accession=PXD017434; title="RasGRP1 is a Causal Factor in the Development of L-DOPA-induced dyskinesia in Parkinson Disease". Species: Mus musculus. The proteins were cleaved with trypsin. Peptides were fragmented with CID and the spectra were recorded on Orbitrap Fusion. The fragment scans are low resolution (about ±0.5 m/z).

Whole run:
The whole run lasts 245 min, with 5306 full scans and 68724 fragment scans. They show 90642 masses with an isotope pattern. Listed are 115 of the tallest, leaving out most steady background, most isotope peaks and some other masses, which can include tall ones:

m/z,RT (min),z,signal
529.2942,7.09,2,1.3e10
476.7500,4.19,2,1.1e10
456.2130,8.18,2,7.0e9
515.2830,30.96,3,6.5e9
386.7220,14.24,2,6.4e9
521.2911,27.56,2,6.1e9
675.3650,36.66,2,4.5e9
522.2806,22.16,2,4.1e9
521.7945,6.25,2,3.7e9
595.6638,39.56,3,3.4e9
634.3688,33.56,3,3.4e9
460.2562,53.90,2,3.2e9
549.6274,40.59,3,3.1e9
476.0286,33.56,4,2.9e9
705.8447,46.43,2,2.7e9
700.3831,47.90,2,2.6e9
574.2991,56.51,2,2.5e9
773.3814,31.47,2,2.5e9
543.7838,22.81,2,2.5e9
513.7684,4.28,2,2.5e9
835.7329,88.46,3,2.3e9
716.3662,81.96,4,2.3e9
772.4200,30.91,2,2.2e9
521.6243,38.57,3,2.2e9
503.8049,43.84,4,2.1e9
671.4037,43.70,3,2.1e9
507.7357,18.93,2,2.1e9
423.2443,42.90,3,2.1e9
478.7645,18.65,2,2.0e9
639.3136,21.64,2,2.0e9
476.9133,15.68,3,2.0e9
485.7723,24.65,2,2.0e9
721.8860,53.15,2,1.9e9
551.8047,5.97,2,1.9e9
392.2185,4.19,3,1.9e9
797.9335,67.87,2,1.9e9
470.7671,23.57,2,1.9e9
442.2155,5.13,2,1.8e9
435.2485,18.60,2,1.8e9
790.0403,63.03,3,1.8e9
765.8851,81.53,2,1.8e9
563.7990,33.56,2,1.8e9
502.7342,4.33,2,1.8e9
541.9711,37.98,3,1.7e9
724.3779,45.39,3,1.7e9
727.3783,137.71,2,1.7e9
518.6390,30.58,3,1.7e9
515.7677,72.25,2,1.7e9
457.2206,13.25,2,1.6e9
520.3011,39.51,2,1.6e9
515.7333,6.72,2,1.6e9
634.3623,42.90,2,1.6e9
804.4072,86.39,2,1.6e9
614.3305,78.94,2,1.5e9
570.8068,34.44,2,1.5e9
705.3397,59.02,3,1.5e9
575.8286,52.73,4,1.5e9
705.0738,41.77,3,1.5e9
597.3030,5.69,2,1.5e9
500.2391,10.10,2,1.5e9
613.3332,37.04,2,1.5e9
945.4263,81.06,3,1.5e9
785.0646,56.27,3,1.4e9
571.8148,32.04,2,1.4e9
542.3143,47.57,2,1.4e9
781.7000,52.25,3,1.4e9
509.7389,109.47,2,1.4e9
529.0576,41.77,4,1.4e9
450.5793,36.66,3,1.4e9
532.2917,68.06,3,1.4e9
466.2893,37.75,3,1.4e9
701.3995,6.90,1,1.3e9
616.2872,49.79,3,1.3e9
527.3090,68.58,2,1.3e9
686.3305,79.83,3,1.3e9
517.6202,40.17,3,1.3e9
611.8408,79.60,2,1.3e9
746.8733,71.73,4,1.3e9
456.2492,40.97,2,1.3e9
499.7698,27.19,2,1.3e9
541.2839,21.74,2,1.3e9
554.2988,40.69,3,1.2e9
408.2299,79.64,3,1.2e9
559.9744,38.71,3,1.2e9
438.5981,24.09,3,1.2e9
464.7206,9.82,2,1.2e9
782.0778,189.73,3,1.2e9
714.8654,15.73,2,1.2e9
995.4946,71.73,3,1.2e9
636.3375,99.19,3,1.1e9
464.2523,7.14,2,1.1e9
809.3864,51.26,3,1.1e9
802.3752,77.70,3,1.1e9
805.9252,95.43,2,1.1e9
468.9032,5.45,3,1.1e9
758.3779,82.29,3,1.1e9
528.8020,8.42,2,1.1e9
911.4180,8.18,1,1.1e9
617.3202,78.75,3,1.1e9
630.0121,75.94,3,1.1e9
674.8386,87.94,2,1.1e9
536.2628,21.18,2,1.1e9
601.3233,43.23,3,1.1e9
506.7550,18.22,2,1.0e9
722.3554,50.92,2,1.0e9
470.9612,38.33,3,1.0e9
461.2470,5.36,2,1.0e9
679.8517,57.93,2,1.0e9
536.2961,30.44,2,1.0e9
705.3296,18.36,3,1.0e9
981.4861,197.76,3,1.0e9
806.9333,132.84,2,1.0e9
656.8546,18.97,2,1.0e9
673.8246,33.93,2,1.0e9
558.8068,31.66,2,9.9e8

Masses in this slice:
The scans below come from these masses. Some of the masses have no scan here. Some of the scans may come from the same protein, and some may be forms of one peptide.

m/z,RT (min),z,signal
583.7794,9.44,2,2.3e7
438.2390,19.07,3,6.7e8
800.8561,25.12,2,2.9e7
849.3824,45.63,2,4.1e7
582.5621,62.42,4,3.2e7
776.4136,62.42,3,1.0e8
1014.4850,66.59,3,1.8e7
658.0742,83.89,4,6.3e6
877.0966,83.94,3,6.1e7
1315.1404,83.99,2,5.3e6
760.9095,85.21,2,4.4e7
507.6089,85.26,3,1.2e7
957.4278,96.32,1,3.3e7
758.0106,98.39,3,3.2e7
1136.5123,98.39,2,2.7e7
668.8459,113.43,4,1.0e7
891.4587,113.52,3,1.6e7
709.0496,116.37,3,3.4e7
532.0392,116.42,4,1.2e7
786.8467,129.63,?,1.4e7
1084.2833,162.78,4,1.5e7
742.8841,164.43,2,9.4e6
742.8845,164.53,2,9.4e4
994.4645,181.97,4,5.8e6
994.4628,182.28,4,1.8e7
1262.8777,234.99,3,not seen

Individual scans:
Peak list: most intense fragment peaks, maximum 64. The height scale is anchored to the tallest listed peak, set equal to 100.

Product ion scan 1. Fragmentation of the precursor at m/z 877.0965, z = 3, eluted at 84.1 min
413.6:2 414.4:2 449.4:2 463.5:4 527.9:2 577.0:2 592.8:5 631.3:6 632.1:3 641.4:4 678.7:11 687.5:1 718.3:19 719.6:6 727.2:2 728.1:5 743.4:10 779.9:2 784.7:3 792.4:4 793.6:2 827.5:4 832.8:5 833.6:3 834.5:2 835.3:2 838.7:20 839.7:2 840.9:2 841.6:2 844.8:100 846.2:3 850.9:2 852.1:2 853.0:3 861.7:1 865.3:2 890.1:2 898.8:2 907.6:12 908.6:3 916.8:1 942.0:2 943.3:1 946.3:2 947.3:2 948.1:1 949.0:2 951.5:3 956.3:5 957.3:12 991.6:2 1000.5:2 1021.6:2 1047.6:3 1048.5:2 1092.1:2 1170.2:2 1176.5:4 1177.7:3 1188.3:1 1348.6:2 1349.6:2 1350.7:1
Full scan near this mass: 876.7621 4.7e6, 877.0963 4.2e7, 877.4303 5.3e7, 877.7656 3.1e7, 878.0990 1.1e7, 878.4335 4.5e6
Putative IDs: {"[TMT6plex]-K[TMT6plex]VAS[Phospho]VEEGDETLDSPGSQSR": "99%"}
Protein: 1-phosphatidylinositol 4,5-bisphosphate phosphodiesterase eta-2 (Plch2, A2AP18)
Peak annotations: {"631.3": "y6", "718.3": "y7", "1047.6": "y10", "1176.5": "y11", "1348.6": "y13", "577.0": "b6^2", "641.4": "b7^2", "463.5": "b5-98^2", "527.9": "b6-98^2", "592.8": "b7-98^2", "678.7": "b9-98^2", "743.4": "b10-98^2", "907.6": "b13-98^2", "844.8": "parent-98^3", "632.1": "y6 isotope", "1177.7": "y11 isotope", "1349.6": "y13 isotope"}

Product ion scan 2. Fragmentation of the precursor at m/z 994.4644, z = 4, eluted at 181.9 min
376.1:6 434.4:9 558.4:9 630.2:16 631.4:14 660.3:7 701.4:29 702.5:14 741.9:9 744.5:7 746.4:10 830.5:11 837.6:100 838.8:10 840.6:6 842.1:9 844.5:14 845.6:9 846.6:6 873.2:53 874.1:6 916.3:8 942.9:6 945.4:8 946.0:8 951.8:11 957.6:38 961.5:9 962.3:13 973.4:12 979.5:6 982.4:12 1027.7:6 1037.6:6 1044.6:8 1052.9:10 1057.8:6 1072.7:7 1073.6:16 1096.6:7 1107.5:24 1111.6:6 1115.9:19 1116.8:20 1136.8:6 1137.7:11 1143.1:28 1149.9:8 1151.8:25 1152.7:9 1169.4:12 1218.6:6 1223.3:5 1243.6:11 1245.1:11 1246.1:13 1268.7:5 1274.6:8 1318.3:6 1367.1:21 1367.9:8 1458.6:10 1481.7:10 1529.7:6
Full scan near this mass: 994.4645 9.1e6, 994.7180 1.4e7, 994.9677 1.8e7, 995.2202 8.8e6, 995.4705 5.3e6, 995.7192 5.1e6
Putative IDs: {"[TMT6plex]-GFPELALGTQDAGSEGAADDVAPSS[Phospho]PNPALEAPTQER": "85%", "[TMT6plex]-GFPELALGTQDAGSEGAADDVAPS[Phospho]SPNPALEAPTQER": "10%"}
Localization is not certain.
Protein: 1-phosphatidylinositol 4,5-bisphosphate phosphodiesterase eta-2 (Plch2, A2AP18)
Peak annotations for the leading candidate: {"701.4": "y6", "830.5": "y7", "1111.6": "y10", "837.6": "y15^2", "873.2": "y16^2", "1037.6": "y19^2", "1245.1": "y24^2", "434.4": "b2", "660.3": "b4", "844.5": "b6", "957.6": "b7", "558.4": "b9^2", "951.8": "b18^2", "1151.8": "b22^2", "1057.8": "b20-18^2", "1243.6": "b24^2 or b10", "702.5": "y6 isotope", "845.6": "b6 isotope"}

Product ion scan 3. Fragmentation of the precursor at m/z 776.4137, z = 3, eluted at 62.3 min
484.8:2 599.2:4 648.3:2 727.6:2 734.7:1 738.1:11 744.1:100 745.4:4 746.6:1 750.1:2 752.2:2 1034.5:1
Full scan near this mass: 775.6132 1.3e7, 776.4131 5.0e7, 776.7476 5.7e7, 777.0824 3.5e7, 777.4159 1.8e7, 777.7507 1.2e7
Putative IDs: {"[TMT6plex]-GTK[TMT6plex]PGS[Phospho]LDSHAAGQPLPR": "35%", "[TMT6plex]-GT[Phospho]K[TMT6plex]PGSLDSHAAGQPLPR": "15%", "[TMT6plex]-GTK[TMT6plex]PGSLDS[Phospho]HAAGQPLPR": "10%"}
Localization is not certain.
Protein: 1-phosphatidylinositol 4,5-bisphosphate phosphodiesterase eta-2 (Plch2, A2AP18), if the peptide is right
Peak annotations for the leading candidate: {"738.1": "y7", "599.2": "b8-98^2", "744.1": "parent-98^3"}

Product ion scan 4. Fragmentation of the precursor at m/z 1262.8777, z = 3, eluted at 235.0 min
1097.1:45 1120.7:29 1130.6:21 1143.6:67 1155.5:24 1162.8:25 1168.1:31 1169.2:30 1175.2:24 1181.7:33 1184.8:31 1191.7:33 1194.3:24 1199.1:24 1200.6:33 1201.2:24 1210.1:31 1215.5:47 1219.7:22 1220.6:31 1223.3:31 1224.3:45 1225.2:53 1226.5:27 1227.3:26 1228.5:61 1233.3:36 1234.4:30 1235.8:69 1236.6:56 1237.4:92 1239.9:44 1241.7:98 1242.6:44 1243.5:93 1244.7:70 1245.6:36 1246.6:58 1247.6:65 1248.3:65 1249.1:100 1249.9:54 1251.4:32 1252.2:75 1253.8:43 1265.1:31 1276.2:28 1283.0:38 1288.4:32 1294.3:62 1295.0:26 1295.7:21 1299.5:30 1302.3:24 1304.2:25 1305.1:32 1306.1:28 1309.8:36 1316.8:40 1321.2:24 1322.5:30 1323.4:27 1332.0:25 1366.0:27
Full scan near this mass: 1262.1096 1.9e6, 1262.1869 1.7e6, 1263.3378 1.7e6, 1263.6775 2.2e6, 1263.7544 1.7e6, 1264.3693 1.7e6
Putative IDs: {"DGQPVC[Carbamidomethyl]YDMEVPDSGIDLQC[Carbamidomethyl]TLAPDGSFAWTWR": "50%"}
Protein: Mitogen-activated protein kinase kinase kinase 14 (Map3k14, Q9WUL6), if the peptide is right
Peak annotations: {"1247.6": "b22^2 or y22^2"}

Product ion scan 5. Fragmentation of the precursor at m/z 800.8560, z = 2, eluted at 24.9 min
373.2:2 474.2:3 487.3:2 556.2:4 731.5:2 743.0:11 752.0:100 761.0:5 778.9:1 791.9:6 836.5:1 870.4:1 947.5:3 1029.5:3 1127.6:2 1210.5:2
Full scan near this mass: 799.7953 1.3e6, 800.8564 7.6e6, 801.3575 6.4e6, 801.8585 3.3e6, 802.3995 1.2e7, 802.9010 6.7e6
Putative IDs: {"[TMT6plex]-QES[Phospho]SEQETPTR": "95%"}
Protein: Spectrin beta chain (Sptbn4, Q8VIE5)
Peak annotations: {"373.2": "y3", "731.5": "y6", "947.5": "y8", "487.3": "b2", "870.4": "b5", "1127.6": "b7", "556.2": "b3-98", "1029.5": "b7-98", "1210.5": "b8-18", "752.0": "parent-98^2", "791.9": "parent-18^2"}

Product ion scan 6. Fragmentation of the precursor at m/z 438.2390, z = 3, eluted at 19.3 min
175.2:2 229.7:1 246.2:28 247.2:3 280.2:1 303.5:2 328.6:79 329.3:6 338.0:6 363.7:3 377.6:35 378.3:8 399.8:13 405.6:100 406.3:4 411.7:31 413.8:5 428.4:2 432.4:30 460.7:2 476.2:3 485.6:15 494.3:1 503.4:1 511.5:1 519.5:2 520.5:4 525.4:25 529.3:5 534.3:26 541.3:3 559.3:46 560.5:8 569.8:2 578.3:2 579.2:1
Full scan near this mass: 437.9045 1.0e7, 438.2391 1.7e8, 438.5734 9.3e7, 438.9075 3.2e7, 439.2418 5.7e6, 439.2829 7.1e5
Putative IDs: {"[Acetyl]-M[Oxidation]LALVAPGAQGAR": "99%"}
Protein: Bri3 binding protein (Bri3bp, A0A0G2JGE0)
Peak annotations: {"175.2": "y1", "246.2": "y2", "559.3": "y6", "328.6": "y7^2", "413.8": "y9^2", "377.6": "b7^2", "406.3": "b8^2", "534.3": "b11^2", "569.8": "b12^2", "525.4": "b11-18^2", "432.4": "parent-18^3", "560.5": "y6 isotope"}

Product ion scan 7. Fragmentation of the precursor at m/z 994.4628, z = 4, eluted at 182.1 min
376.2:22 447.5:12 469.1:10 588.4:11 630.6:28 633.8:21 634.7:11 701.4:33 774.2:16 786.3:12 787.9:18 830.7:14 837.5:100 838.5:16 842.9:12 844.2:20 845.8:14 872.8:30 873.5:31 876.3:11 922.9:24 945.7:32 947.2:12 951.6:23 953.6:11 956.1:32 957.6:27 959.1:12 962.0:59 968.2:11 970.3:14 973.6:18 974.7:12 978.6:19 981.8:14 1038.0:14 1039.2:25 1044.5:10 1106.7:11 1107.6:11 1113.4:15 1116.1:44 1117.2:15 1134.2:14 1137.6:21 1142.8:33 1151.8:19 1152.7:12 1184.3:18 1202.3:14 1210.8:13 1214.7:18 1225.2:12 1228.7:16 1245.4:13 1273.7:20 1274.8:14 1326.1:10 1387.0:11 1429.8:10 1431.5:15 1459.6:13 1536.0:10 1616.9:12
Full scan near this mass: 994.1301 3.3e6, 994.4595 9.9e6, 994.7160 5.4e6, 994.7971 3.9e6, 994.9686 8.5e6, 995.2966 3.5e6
Same precursor as scan 2 and at about the same time. Shared peaks include that scan's b7, b18^2, b22^2, y6, y15^2, y19^2 and y24^2.
Putative IDs: {"[TMT6plex]-GFPELALGTQDAGSEGAADDVAPSS[Phospho]PNPALEAPTQER": "80%", "[TMT6plex]-GFPELALGTQDAGSEGAADDVAPS[Phospho]SPNPALEAPTQER": "10%"}
Localization is not certain.
Protein: 1-phosphatidylinositol 4,5-bisphosphate phosphodiesterase eta-2 (Plch2, A2AP18)
Peak annotations for the leading candidate: {"701.4": "y6", "837.5": "y15^2", "1038.0": "y19^2", "1245.4": "y24^2", "1273.7": "y25^2", "957.6": "b7", "1429.8": "b12", "951.6": "b18^2", "1116.1": "b21^2", "1151.8": "b22^2", "1142.8": "b22-18^2", "970.3": "parent-98^4"}

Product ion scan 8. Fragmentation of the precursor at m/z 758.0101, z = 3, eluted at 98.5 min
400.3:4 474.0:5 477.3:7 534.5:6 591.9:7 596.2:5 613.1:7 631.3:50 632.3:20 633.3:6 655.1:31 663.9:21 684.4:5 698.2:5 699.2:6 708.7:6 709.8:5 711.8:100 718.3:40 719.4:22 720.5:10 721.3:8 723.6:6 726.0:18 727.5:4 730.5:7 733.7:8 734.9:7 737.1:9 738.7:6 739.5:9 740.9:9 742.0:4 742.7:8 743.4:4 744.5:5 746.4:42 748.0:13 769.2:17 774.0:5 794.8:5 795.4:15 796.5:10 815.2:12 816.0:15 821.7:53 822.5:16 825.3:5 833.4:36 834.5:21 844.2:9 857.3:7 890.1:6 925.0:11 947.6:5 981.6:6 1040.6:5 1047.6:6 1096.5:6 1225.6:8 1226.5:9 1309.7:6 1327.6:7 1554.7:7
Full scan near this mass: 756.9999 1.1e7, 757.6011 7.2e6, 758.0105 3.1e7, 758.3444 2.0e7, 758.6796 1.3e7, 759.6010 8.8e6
Compared with scan 1, the neutral mass is about 357.26 Da lighter. The peaks in common include scan 1's y6, y7 and y10.
Putative IDs: {"[TMT6plex]-VAS[Phospho]VEEGDETLDSPGSQSR": "99%"}
Protein: 1-phosphatidylinositol 4,5-bisphosphate phosphodiesterase eta-2 (Plch2, A2AP18)
Peak annotations: {"477.3": "y4", "631.3": "y6", "718.3": "y7", "833.4": "y8", "474.0": "y9^2", "1047.6": "y10", "739.5": "y14^2", "400.3": "b2", "795.4": "b5", "981.6": "b7", "1096.5": "b8", "1225.6": "b9", "663.9": "b10^2", "1554.7": "b12", "821.7": "b13^2", "815.2": "y8-18", "655.1": "b10-18^2", "711.8": "b11-18^2", "1040.6": "b18-18^2", "632.3": "y6 isotope", "719.4": "y7 isotope", "796.5": "b5 isotope", "834.5": "y8 isotope"}

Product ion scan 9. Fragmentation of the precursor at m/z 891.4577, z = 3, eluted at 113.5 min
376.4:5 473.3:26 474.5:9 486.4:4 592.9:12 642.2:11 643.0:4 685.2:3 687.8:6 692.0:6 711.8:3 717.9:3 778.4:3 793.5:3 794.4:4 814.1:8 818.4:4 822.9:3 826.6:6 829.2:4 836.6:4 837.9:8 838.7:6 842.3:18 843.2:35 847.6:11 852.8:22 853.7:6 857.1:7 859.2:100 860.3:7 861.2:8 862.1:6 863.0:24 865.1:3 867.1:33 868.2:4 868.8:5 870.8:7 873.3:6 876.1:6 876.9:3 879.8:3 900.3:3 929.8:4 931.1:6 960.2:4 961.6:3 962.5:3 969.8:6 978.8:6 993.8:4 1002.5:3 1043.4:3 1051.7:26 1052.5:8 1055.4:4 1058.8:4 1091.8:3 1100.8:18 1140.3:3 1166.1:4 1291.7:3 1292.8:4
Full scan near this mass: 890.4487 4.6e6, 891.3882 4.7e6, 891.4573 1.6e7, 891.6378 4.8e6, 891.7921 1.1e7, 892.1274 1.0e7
Putative IDs: {"[TMT6plex]-LSK[TMT6plex]S[Phospho]NVDVSSGVEDEDPK[TMT6plex]": "45%", "[TMT6plex]-LS[Phospho]K[TMT6plex]SNVDVSSGVEDEDPK[TMT6plex]": "35%", "[TMT6plex]-LSK[TMT6plex]SNVDVSS[Phospho]GVEDEDPK[TMT6plex]": "15%", "[TMT6plex]-LSK[TMT6plex]SNVDVS[Phospho]SGVEDEDPK[TMT6plex]": "10%"}
Localization is not certain.
Protein: Membrane-associated phosphatidylinositol transfer protein 3 (Pitpnm3, Q3UHE1)
Peak annotations for the leading candidate: {"376.4": "y1", "473.3": "y2", "961.6": "y6", "1291.7": "y10", "778.4": "b10^2", "1100.8": "b16^2", "592.9": "b7-98^2", "847.6": "b12-18^2", "929.8": "b14-98^2", "642.2": "b7^2 or b8-98^2", "1051.7": "b16-98^2 or b5-17", "859.2": "parent-98^3", "474.5": "y2 isotope"}

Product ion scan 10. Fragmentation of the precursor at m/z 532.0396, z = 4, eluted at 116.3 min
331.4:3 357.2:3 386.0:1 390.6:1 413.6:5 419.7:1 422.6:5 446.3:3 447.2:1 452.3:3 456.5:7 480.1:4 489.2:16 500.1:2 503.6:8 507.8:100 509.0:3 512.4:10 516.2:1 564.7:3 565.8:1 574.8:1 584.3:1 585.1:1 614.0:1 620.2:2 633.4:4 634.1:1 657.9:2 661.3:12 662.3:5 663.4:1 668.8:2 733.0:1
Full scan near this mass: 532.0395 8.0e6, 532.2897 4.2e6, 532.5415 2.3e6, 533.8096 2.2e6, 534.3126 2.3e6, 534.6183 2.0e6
Putative IDs: {"[TMT6plex]-K[TMT6plex]GS[Phospho]FGLHAQPEFLR": "99%"}
Protein: Membrane-associated phosphatidylinositol transfer protein 3 (Pitpnm3, Q3UHE1)
Peak annotations: {"661.3": "y5", "331.4": "y5^2", "633.4": "b7^2", "357.2": "b3-98^2", "507.8": "parent-98^4", "662.3": "y5 isotope"}

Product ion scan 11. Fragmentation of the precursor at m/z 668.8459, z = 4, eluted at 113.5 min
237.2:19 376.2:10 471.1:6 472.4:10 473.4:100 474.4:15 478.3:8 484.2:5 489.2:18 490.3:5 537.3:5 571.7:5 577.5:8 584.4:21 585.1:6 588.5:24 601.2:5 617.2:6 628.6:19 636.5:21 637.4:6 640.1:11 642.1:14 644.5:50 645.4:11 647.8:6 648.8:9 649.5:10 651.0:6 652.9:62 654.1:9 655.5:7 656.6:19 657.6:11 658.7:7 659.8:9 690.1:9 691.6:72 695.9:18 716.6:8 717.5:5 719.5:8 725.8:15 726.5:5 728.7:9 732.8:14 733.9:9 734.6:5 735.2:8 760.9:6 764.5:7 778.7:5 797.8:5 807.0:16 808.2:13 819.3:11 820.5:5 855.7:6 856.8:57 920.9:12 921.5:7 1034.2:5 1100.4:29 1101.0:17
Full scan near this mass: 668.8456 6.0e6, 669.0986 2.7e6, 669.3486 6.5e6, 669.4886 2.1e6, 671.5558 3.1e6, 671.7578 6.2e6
Putative IDs: {"[TMT6plex]-LSK[TMT6plex]S[Phospho]NVDVSSGVEDEDPK[TMT6plex]": "60%", "[TMT6plex]-LS[Phospho]K[TMT6plex]SNVDVSSGVEDEDPK[TMT6plex]": "25%", "[TMT6plex]-LSK[TMT6plex]SNVDVS[Phospho]SGVEDEDPK[TMT6plex]": "5%"}
Localization is not certain.
Protein: Membrane-associated phosphatidylinositol transfer protein 3 (Pitpnm3, Q3UHE1)
Peak annotations for the leading candidate: {"376.2": "y1", "473.4": "y2", "237.2": "y2^2", "588.5": "y3", "695.9": "y11^2", "584.4": "b6^2", "642.1": "b7^2", "691.6": "b8^2", "735.2": "b9^2", "778.7": "b10^2", "807.0": "b11^2", "856.8": "b12^2", "920.9": "b13^2", "644.5": "parent-98^4", "474.4": "y2 isotope"}

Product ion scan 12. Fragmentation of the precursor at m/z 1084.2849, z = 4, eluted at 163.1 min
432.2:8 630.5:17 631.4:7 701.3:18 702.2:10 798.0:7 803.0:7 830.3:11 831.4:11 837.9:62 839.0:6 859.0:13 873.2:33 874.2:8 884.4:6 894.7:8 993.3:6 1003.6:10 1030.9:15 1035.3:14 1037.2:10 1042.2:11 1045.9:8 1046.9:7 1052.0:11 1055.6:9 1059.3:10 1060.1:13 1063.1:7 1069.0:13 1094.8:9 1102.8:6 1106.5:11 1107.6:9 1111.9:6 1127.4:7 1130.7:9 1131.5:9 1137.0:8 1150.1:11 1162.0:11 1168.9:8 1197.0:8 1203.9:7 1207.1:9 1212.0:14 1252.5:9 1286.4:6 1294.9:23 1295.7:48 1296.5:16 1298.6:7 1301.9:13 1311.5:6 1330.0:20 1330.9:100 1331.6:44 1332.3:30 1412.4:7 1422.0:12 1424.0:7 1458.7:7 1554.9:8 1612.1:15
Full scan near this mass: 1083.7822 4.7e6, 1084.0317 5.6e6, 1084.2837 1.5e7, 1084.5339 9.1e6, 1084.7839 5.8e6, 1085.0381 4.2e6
Putative IDs: {"[TMT6plex]-K[TMT6plex]GFPELALGTQDAGSEGAADDVAPSS[Phospho]PNPALEAPTQER selected as M+2": "70%", "[TMT6plex]-K[TMT6plex]GFPELALGTQDAGSEGAADDVAPS[Phospho]SPNPALEAPTQER selected as M+2": "5%", "[TMT6plex]-K[TMT6plex]GFPELALGTQDAGSEGAADDVAPSS[Phospho]PN[Deamidated]PALEAPTQER selected as M+1": "5%"}
Protein: 1-phosphatidylinositol 4,5-bisphosphate phosphodiesterase eta-2 (Plch2, A2AP18)
Peak annotations for the leading candidate: {"432.2": "y3", "630.5": "y5", "701.3": "y6", "830.3": "y7", "837.9": "y15^2", "1137.0": "y22^2", "1130.7": "b6", "1030.9": "b16^2", "1094.8": "b18^2", "1294.9": "b22^2", "1330.0": "b23^2", "873.2": "y16^2 or y17-98^2", "631.4": "y5 isotope", "702.2": "y6 isotope"}

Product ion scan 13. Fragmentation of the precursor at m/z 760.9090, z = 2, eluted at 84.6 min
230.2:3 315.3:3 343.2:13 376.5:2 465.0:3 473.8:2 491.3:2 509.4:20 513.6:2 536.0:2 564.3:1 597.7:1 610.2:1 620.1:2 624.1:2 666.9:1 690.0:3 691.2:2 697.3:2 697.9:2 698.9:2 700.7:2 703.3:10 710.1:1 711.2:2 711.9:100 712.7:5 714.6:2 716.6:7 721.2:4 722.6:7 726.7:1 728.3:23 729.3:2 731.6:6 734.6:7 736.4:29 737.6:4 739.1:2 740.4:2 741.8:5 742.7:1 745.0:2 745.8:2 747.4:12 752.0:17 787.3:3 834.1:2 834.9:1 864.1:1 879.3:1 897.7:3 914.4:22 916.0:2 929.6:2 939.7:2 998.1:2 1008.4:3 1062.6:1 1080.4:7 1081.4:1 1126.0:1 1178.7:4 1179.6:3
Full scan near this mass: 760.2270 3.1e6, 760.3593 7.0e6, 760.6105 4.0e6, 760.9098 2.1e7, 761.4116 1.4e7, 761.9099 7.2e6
Putative IDs: {"[TMT6plex]-LPS[Phospho]PTPENK[TMT6plex]": "85%", "[TMT6plex]-LPSPT[Phospho]PENK[TMT6plex]": "10%"}
Localization is not certain.
Protein: Disabled homolog 2-interacting protein (Dab2ip, Q3UHC7)
Peak annotations for the leading candidate: {"716.6": "y4", "914.4": "y6", "1178.7": "y8", "343.2": "b1", "897.7": "y6-17", "1080.4": "y8-98", "509.4": "b3-98", "787.3": "b5-18", "315.3": "a1", "711.9": "parent-98^2", "752.0": "parent-18^2", "1081.4": "y8-98 isotope", "1179.6": "y8 isotope"}

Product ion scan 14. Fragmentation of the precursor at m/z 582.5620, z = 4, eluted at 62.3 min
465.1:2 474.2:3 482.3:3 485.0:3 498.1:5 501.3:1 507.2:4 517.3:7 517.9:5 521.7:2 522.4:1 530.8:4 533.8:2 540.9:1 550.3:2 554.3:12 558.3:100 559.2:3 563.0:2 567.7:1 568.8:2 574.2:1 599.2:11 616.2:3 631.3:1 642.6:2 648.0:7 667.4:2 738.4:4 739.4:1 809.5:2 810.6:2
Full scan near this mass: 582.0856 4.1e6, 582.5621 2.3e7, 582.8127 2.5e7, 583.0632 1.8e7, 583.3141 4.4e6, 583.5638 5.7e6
Putative IDs: {"[TMT6plex]-GTK[TMT6plex]PGS[Phospho]LDSHAAGQPLPR": "65%", "[TMT6plex]-GT[Phospho]K[TMT6plex]PGSLDSHAAGQPLPR": "30%"}
Localization is not certain.
Protein: 1-phosphatidylinositol 4,5-bisphosphate phosphodiesterase eta-2 (Plch2, A2AP18)
Peak annotations for the leading candidate: {"482.3": "y4", "667.4": "y6", "738.4": "y7", "809.5": "y8", "517.3": "y10^2", "554.3": "b12^3", "485.0": "b6-98^2", "599.2": "b8-98^2", "558.3": "parent-98^4", "739.4": "y7 isotope"}

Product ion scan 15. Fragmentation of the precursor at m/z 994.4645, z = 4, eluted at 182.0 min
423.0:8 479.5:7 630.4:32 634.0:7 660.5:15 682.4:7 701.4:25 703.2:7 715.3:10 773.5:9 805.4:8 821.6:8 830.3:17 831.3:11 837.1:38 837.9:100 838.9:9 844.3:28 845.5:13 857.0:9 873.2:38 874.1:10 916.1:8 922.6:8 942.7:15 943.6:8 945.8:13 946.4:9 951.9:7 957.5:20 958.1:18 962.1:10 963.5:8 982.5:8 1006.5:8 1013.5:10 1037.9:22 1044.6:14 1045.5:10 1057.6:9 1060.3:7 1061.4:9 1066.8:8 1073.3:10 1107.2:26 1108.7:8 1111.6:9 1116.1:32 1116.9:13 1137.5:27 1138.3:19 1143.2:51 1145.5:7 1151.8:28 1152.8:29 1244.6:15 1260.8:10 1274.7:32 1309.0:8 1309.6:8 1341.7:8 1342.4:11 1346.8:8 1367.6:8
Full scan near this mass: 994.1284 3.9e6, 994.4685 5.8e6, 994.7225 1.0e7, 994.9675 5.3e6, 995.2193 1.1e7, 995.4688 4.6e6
Same precursor as scan 2 and at about the same time. Recurring here: that scan's b7, b22^2, y6, y7, y10, y15^2, y16^2 and y19^2.
Putative IDs: {"[TMT6plex]-GFPELALGTQDAGSEGAADDVAPSS[Phospho]PNPALEAPTQER": "85%", "[TMT6plex]-GFPELALGTQDAGSEGAADDVAPS[Phospho]SPNPALEAPTQER": "10%"}
Localization is not certain.
Protein: 1-phosphatidylinositol 4,5-bisphosphate phosphodiesterase eta-2 (Plch2, A2AP18)
Peak annotations for the leading candidate: {"630.4": "y5", "701.4": "y6", "830.3": "y7", "1111.6": "y10", "837.9": "y15^2", "873.2": "y16^2", "922.6": "y17^2", "1037.9": "y19^2", "1073.3": "y20^2", "1108.7": "y21^2", "1137.5": "y22^2", "1309.0": "y26^2", "660.5": "b4", "773.5": "b5", "957.5": "b7", "1066.8": "b20^2", "1116.1": "b21^2", "1151.8": "b22^2", "1152.8": "y23-98^2", "1341.7": "b11-17", "942.7": "b18-18^2", "1057.6": "b20-18^2", "1107.2": "b21-18^2", "831.3": "y7 isotope"}

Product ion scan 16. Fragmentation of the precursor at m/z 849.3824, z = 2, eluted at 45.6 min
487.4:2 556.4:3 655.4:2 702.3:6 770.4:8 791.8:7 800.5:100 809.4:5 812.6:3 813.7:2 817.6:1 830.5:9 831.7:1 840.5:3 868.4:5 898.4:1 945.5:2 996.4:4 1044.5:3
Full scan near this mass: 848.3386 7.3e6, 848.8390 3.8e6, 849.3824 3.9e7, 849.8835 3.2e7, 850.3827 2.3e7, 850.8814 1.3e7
Putative IDs: {"[TMT6plex]-QES[Phospho]VDQPEETAR": "90%"}
Protein: Spectrin beta chain (Sptbn4, Q8VIE5)
Peak annotations: {"702.3": "y6", "830.5": "y7", "945.5": "y8", "1044.5": "y9", "868.4": "b5", "996.4": "b6", "812.6": "y7-18", "556.4": "b3-98", "655.4": "b4-98", "770.4": "b5-98", "898.4": "b6-98", "800.5": "parent-98^2", "813.7": "y7-18 isotope", "831.7": "y7 isotope"}

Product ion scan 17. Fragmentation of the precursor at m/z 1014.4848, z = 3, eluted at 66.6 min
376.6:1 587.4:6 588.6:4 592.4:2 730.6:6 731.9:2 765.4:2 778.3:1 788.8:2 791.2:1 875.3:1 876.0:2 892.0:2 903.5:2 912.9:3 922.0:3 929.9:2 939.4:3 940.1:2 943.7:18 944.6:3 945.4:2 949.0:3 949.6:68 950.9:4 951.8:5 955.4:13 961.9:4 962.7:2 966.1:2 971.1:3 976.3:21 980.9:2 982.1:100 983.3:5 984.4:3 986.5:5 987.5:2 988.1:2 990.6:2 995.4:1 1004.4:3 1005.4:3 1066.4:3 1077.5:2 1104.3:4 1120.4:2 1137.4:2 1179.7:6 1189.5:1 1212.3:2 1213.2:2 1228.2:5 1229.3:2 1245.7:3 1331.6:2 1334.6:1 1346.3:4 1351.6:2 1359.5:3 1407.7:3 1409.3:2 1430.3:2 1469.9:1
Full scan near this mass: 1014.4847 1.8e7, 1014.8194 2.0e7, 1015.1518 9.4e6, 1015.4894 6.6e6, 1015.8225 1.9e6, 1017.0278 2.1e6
Putative IDs: {"[TMT6plex]-K[TMT6plex]PESSK[TMT6plex]DS[Phospho]S[Phospho]EDESGPEEK[TMT6plex]": "55%", "[TMT6plex]-K[TMT6plex]PESS[Phospho]K[TMT6plex]DS[Phospho]SEDESGPEEK[TMT6plex]": "10%", "[TMT6plex]-K[TMT6plex]PESS[Phospho]K[TMT6plex]DSS[Phospho]EDESGPEEK[TMT6plex]": "10%", "[TMT6plex]-K[TMT6plex]PES[Phospho]SK[TMT6plex]DS[Phospho]SEDESGPEEK[TMT6plex]": "5%"}
Localization is not certain.
Protein: ADP-ribose glycohydrolase MACROD2 (Macrod2, Q3UYG8), if the peptide is right
Peak annotations for the leading candidate: {"1004.4": "y7", "1228.2": "y17^2", "587.4": "b1", "730.6": "b7^2", "961.9": "b10^2", "986.5": "y7-18", "912.9": "b10-98^2", "982.1": "parent-98^3"}

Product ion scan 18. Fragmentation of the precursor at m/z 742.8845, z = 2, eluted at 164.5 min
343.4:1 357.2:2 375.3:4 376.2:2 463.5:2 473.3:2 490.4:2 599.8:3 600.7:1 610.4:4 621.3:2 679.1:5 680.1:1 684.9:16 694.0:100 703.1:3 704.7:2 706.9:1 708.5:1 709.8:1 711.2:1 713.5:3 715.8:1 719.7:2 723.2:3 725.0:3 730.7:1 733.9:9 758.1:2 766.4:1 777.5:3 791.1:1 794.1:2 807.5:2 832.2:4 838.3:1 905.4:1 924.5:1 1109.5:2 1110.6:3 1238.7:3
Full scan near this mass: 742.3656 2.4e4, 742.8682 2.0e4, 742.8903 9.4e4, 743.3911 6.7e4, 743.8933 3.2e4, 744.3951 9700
Putative IDs: {"[TMT6plex]-LFMSS[Phospho]FSK[TMT6plex]": "85%", "[TMT6plex]-LFMS[Phospho]SFSK[TMT6plex]": "10%"}
Localization is not certain.
Protein: 1-phosphatidylinositol 4,5-bisphosphate phosphodiesterase eta-2 (Plch2, A2AP18)
Peak annotations for the leading candidate: {"463.5": "y2", "610.4": "y3", "621.3": "b3", "766.4": "y5-98", "924.5": "b6-98", "694.0": "parent-98^2", "733.9": "parent-18^2"}

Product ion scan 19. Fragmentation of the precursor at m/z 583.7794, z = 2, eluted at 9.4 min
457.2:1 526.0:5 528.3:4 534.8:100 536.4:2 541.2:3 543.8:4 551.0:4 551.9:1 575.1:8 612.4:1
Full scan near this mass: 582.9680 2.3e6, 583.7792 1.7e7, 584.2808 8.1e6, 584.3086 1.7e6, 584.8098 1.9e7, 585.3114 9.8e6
Putative IDs: {"[TMT6plex]-QNS[Phospho]AGPQR": "90%"}
Protein: Disabled homolog 2-interacting protein (Dab2ip, Q3UHC7)
Peak annotations: {"528.3": "y5", "541.2": "b3-98", "612.4": "b4-98", "534.8": "parent-98^2"}

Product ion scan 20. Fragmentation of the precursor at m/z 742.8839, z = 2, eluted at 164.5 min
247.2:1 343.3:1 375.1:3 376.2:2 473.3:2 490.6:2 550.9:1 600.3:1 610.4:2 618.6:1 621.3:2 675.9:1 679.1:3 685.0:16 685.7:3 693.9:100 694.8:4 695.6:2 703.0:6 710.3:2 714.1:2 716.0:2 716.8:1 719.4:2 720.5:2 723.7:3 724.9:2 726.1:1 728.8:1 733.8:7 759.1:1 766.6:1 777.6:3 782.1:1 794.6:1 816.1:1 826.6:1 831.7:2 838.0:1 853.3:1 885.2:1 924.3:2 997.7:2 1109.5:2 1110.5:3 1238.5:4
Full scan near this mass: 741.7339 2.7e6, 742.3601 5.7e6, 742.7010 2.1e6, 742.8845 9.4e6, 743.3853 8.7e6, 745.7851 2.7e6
Putative IDs: {"[TMT6plex]-LFMSS[Phospho]FSK[TMT6plex]": "55%", "[TMT6plex]-LFMS[Phospho]SFSK[TMT6plex]": "40%"}
Localization is not certain.
Protein: 1-phosphatidylinositol 4,5-bisphosphate phosphodiesterase eta-2 (Plch2, A2AP18)
Peak annotations for the leading candidate: {"610.4": "y3", "621.3": "b3", "1109.5": "b7", "473.3": "b2-17", "693.9": "parent-98^2", "733.8": "parent-18^2"}

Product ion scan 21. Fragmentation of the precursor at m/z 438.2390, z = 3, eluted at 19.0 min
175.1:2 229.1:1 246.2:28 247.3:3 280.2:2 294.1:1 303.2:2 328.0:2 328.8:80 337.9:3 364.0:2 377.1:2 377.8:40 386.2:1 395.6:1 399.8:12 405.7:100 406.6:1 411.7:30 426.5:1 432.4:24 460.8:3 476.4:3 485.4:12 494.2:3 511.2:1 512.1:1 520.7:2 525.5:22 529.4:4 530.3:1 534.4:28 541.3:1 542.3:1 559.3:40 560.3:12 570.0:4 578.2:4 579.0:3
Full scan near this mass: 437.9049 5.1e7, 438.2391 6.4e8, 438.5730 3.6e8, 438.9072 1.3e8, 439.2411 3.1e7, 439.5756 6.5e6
Same precursor as scan 6 and at about the same time. Recurring here: that scan's b7^2, b11^2, b12^2, y2, y6 and y7^2.
Putative IDs: {"[Acetyl]-M[Oxidation]LALVAPGAQGAR": "99%"}
Protein: Bri3 binding protein (Bri3bp, A0A0G2JGE0)
Peak annotations: {"246.2": "y2", "559.3": "y6", "280.2": "y6^2", "328.8": "y7^2", "377.8": "b7^2", "534.4": "b11^2", "570.0": "b12^2", "485.4": "y5-17", "525.5": "b11-18^2", "432.4": "parent-18^3", "560.3": "y6 isotope"}

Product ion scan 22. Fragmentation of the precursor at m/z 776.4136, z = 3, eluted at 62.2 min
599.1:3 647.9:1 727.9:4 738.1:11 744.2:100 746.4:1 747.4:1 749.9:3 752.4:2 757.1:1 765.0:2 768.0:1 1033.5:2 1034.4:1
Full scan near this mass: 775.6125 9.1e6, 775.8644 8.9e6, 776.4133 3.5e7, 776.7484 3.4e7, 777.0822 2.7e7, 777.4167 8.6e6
Putative IDs: {"[TMT6plex]-GTK[TMT6plex]PGS[Phospho]LDSHAAGQPLPR": "35%", "[TMT6plex]-GT[Phospho]K[TMT6plex]PGSLDSHAAGQPLPR": "25%"}
Localization is not certain.
Protein: 1-phosphatidylinositol 4,5-bisphosphate phosphodiesterase eta-2 (Plch2, A2AP18), if the peptide is right
Peak annotations for the leading candidate: {"738.1": "y7", "1033.5": "y10", "599.1": "b8-98^2", "744.2": "parent-98^3", "1034.4": "y10 isotope"}

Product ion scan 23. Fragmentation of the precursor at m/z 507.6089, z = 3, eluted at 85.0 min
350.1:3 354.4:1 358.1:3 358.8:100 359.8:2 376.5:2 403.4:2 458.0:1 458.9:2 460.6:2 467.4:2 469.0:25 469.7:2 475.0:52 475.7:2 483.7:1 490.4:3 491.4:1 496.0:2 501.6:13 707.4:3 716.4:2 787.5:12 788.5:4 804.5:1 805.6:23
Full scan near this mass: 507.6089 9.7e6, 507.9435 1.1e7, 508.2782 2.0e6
Putative IDs: {"[TMT6plex]-LPS[Phospho]PTPENK[TMT6plex]": "98%"}
Protein: Disabled homolog 2-interacting protein (Dab2ip, Q3UHC7)
Peak annotations: {"490.4": "y2", "716.4": "y4", "358.8": "y4^2", "805.6": "b5", "707.4": "b5-98", "787.5": "b5-18", "475.0": "parent-98^3", "501.6": "parent-18^3", "491.4": "y2 isotope", "788.5": "b5-18 isotope"}

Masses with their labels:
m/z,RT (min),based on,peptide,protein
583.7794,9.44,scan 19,[TMT6plex]-QNS[Phospho]AGPQR,Dab2ip
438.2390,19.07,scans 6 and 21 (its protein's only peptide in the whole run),[Acetyl]-M[Oxidation]LALVAPGAQGAR,Bri3bp (rests on one peptide)
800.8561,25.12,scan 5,[TMT6plex]-QES[Phospho]SEQETPTR,Sptbn4
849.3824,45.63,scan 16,[TMT6plex]-QES[Phospho]VDQPEETAR,Sptbn4
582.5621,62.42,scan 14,[TMT6plex]-GTK[TMT6plex]PGS[Phospho]LDSHAAGQPLPR (site uncertain),Plch2
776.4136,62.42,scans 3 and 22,[TMT6plex]-GTK[TMT6plex]PGS[Phospho]LDSHAAGQPLPR (only a guess),"Plch2, if the peptide is right"
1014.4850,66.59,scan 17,[TMT6plex]-K[TMT6plex]PESSK[TMT6plex]DS[Phospho]S[Phospho]EDESGPEEK[TMT6plex] (uncertain),"Macrod2, if the peptide is right"
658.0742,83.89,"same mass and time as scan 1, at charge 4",[TMT6plex]-K[TMT6plex]VAS[Phospho]VEEGDETLDSPGSQSR,Plch2
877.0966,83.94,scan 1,[TMT6plex]-K[TMT6plex]VAS[Phospho]VEEGDETLDSPGSQSR,Plch2
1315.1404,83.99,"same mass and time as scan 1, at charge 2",[TMT6plex]-K[TMT6plex]VAS[Phospho]VEEGDETLDSPGSQSR,Plch2
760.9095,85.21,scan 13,[TMT6plex]-LPS[Phospho]PTPENK[TMT6plex] (site uncertain),Dab2ip
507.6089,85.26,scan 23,[TMT6plex]-LPS[Phospho]PTPENK[TMT6plex],Dab2ip
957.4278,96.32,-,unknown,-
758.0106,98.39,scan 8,[TMT6plex]-VAS[Phospho]VEEGDETLDSPGSQSR,Plch2
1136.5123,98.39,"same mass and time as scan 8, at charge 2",[TMT6plex]-VAS[Phospho]VEEGDETLDSPGSQSR,Plch2
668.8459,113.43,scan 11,[TMT6plex]-LSK[TMT6plex]S[Phospho]NVDVSSGVEDEDPK[TMT6plex] (site uncertain),Pitpnm3
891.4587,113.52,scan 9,[TMT6plex]-LSK[TMT6plex]S[Phospho]NVDVSSGVEDEDPK[TMT6plex] (site uncertain),Pitpnm3
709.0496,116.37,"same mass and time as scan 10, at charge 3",[TMT6plex]-K[TMT6plex]GS[Phospho]FGLHAQPEFLR,Pitpnm3
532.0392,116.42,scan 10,[TMT6plex]-K[TMT6plex]GS[Phospho]FGLHAQPEFLR,Pitpnm3
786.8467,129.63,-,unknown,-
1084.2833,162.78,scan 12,[TMT6plex]-K[TMT6plex]GFPELALGTQDAGSEGAADDVAPSS[Phospho]PNPALEAPTQER selected as M+2 (modification uncertain),Plch2
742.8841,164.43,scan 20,[TMT6plex]-LFMSS[Phospho]FSK[TMT6plex] (site uncertain),Plch2
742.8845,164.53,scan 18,[TMT6plex]-LFMSS[Phospho]FSK[TMT6plex] (site uncertain),Plch2
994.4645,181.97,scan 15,[TMT6plex]-GFPELALGTQDAGSEGAADDVAPSS[Phospho]PNPALEAPTQER (site uncertain),Plch2
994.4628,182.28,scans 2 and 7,[TMT6plex]-GFPELALGTQDAGSEGAADDVAPSS[Phospho]PNPALEAPTQER (site uncertain),Plch2
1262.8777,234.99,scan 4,DGQPVC[Carbamidomethyl]YDMEVPDSGIDLQC[Carbamidomethyl]TLAPDGSFAWTWR (uncertain),"Map3k14, if the peptide is right"

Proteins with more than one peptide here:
- Scans 1, 2, 7, 8, 12, 14, 15, 18 and 20: 6 peptides of 1-phosphatidylinositol 4,5-bisphosphate phosphodiesterase eta-2 (Plch2, A2AP18). These scans cover residues 656-663, 673-692, 982-999 and 1023-1060 of its 1501 residues. Scans 3 and 22 may belong here too.
- Scans 5 and 16: 2 peptides of Spectrin beta chain (Sptbn4, Q8VIE5). These scans cover residues 2248-2259 and 2299-2309 of its 2561 residues.
- Scans 9, 10 and 11: 2 peptides of Membrane-associated phosphatidylinositol transfer protein 3 (Pitpnm3, Q3UHE1). These scans cover residues 318-335 and 905-918 of its 974 residues.
- Scans 13, 19 and 23: 2 peptides of Disabled homolog 2-interacting protein (Dab2ip, Q3UHC7). These scans cover residues 700-708 and 908-915 of its 1189 residues.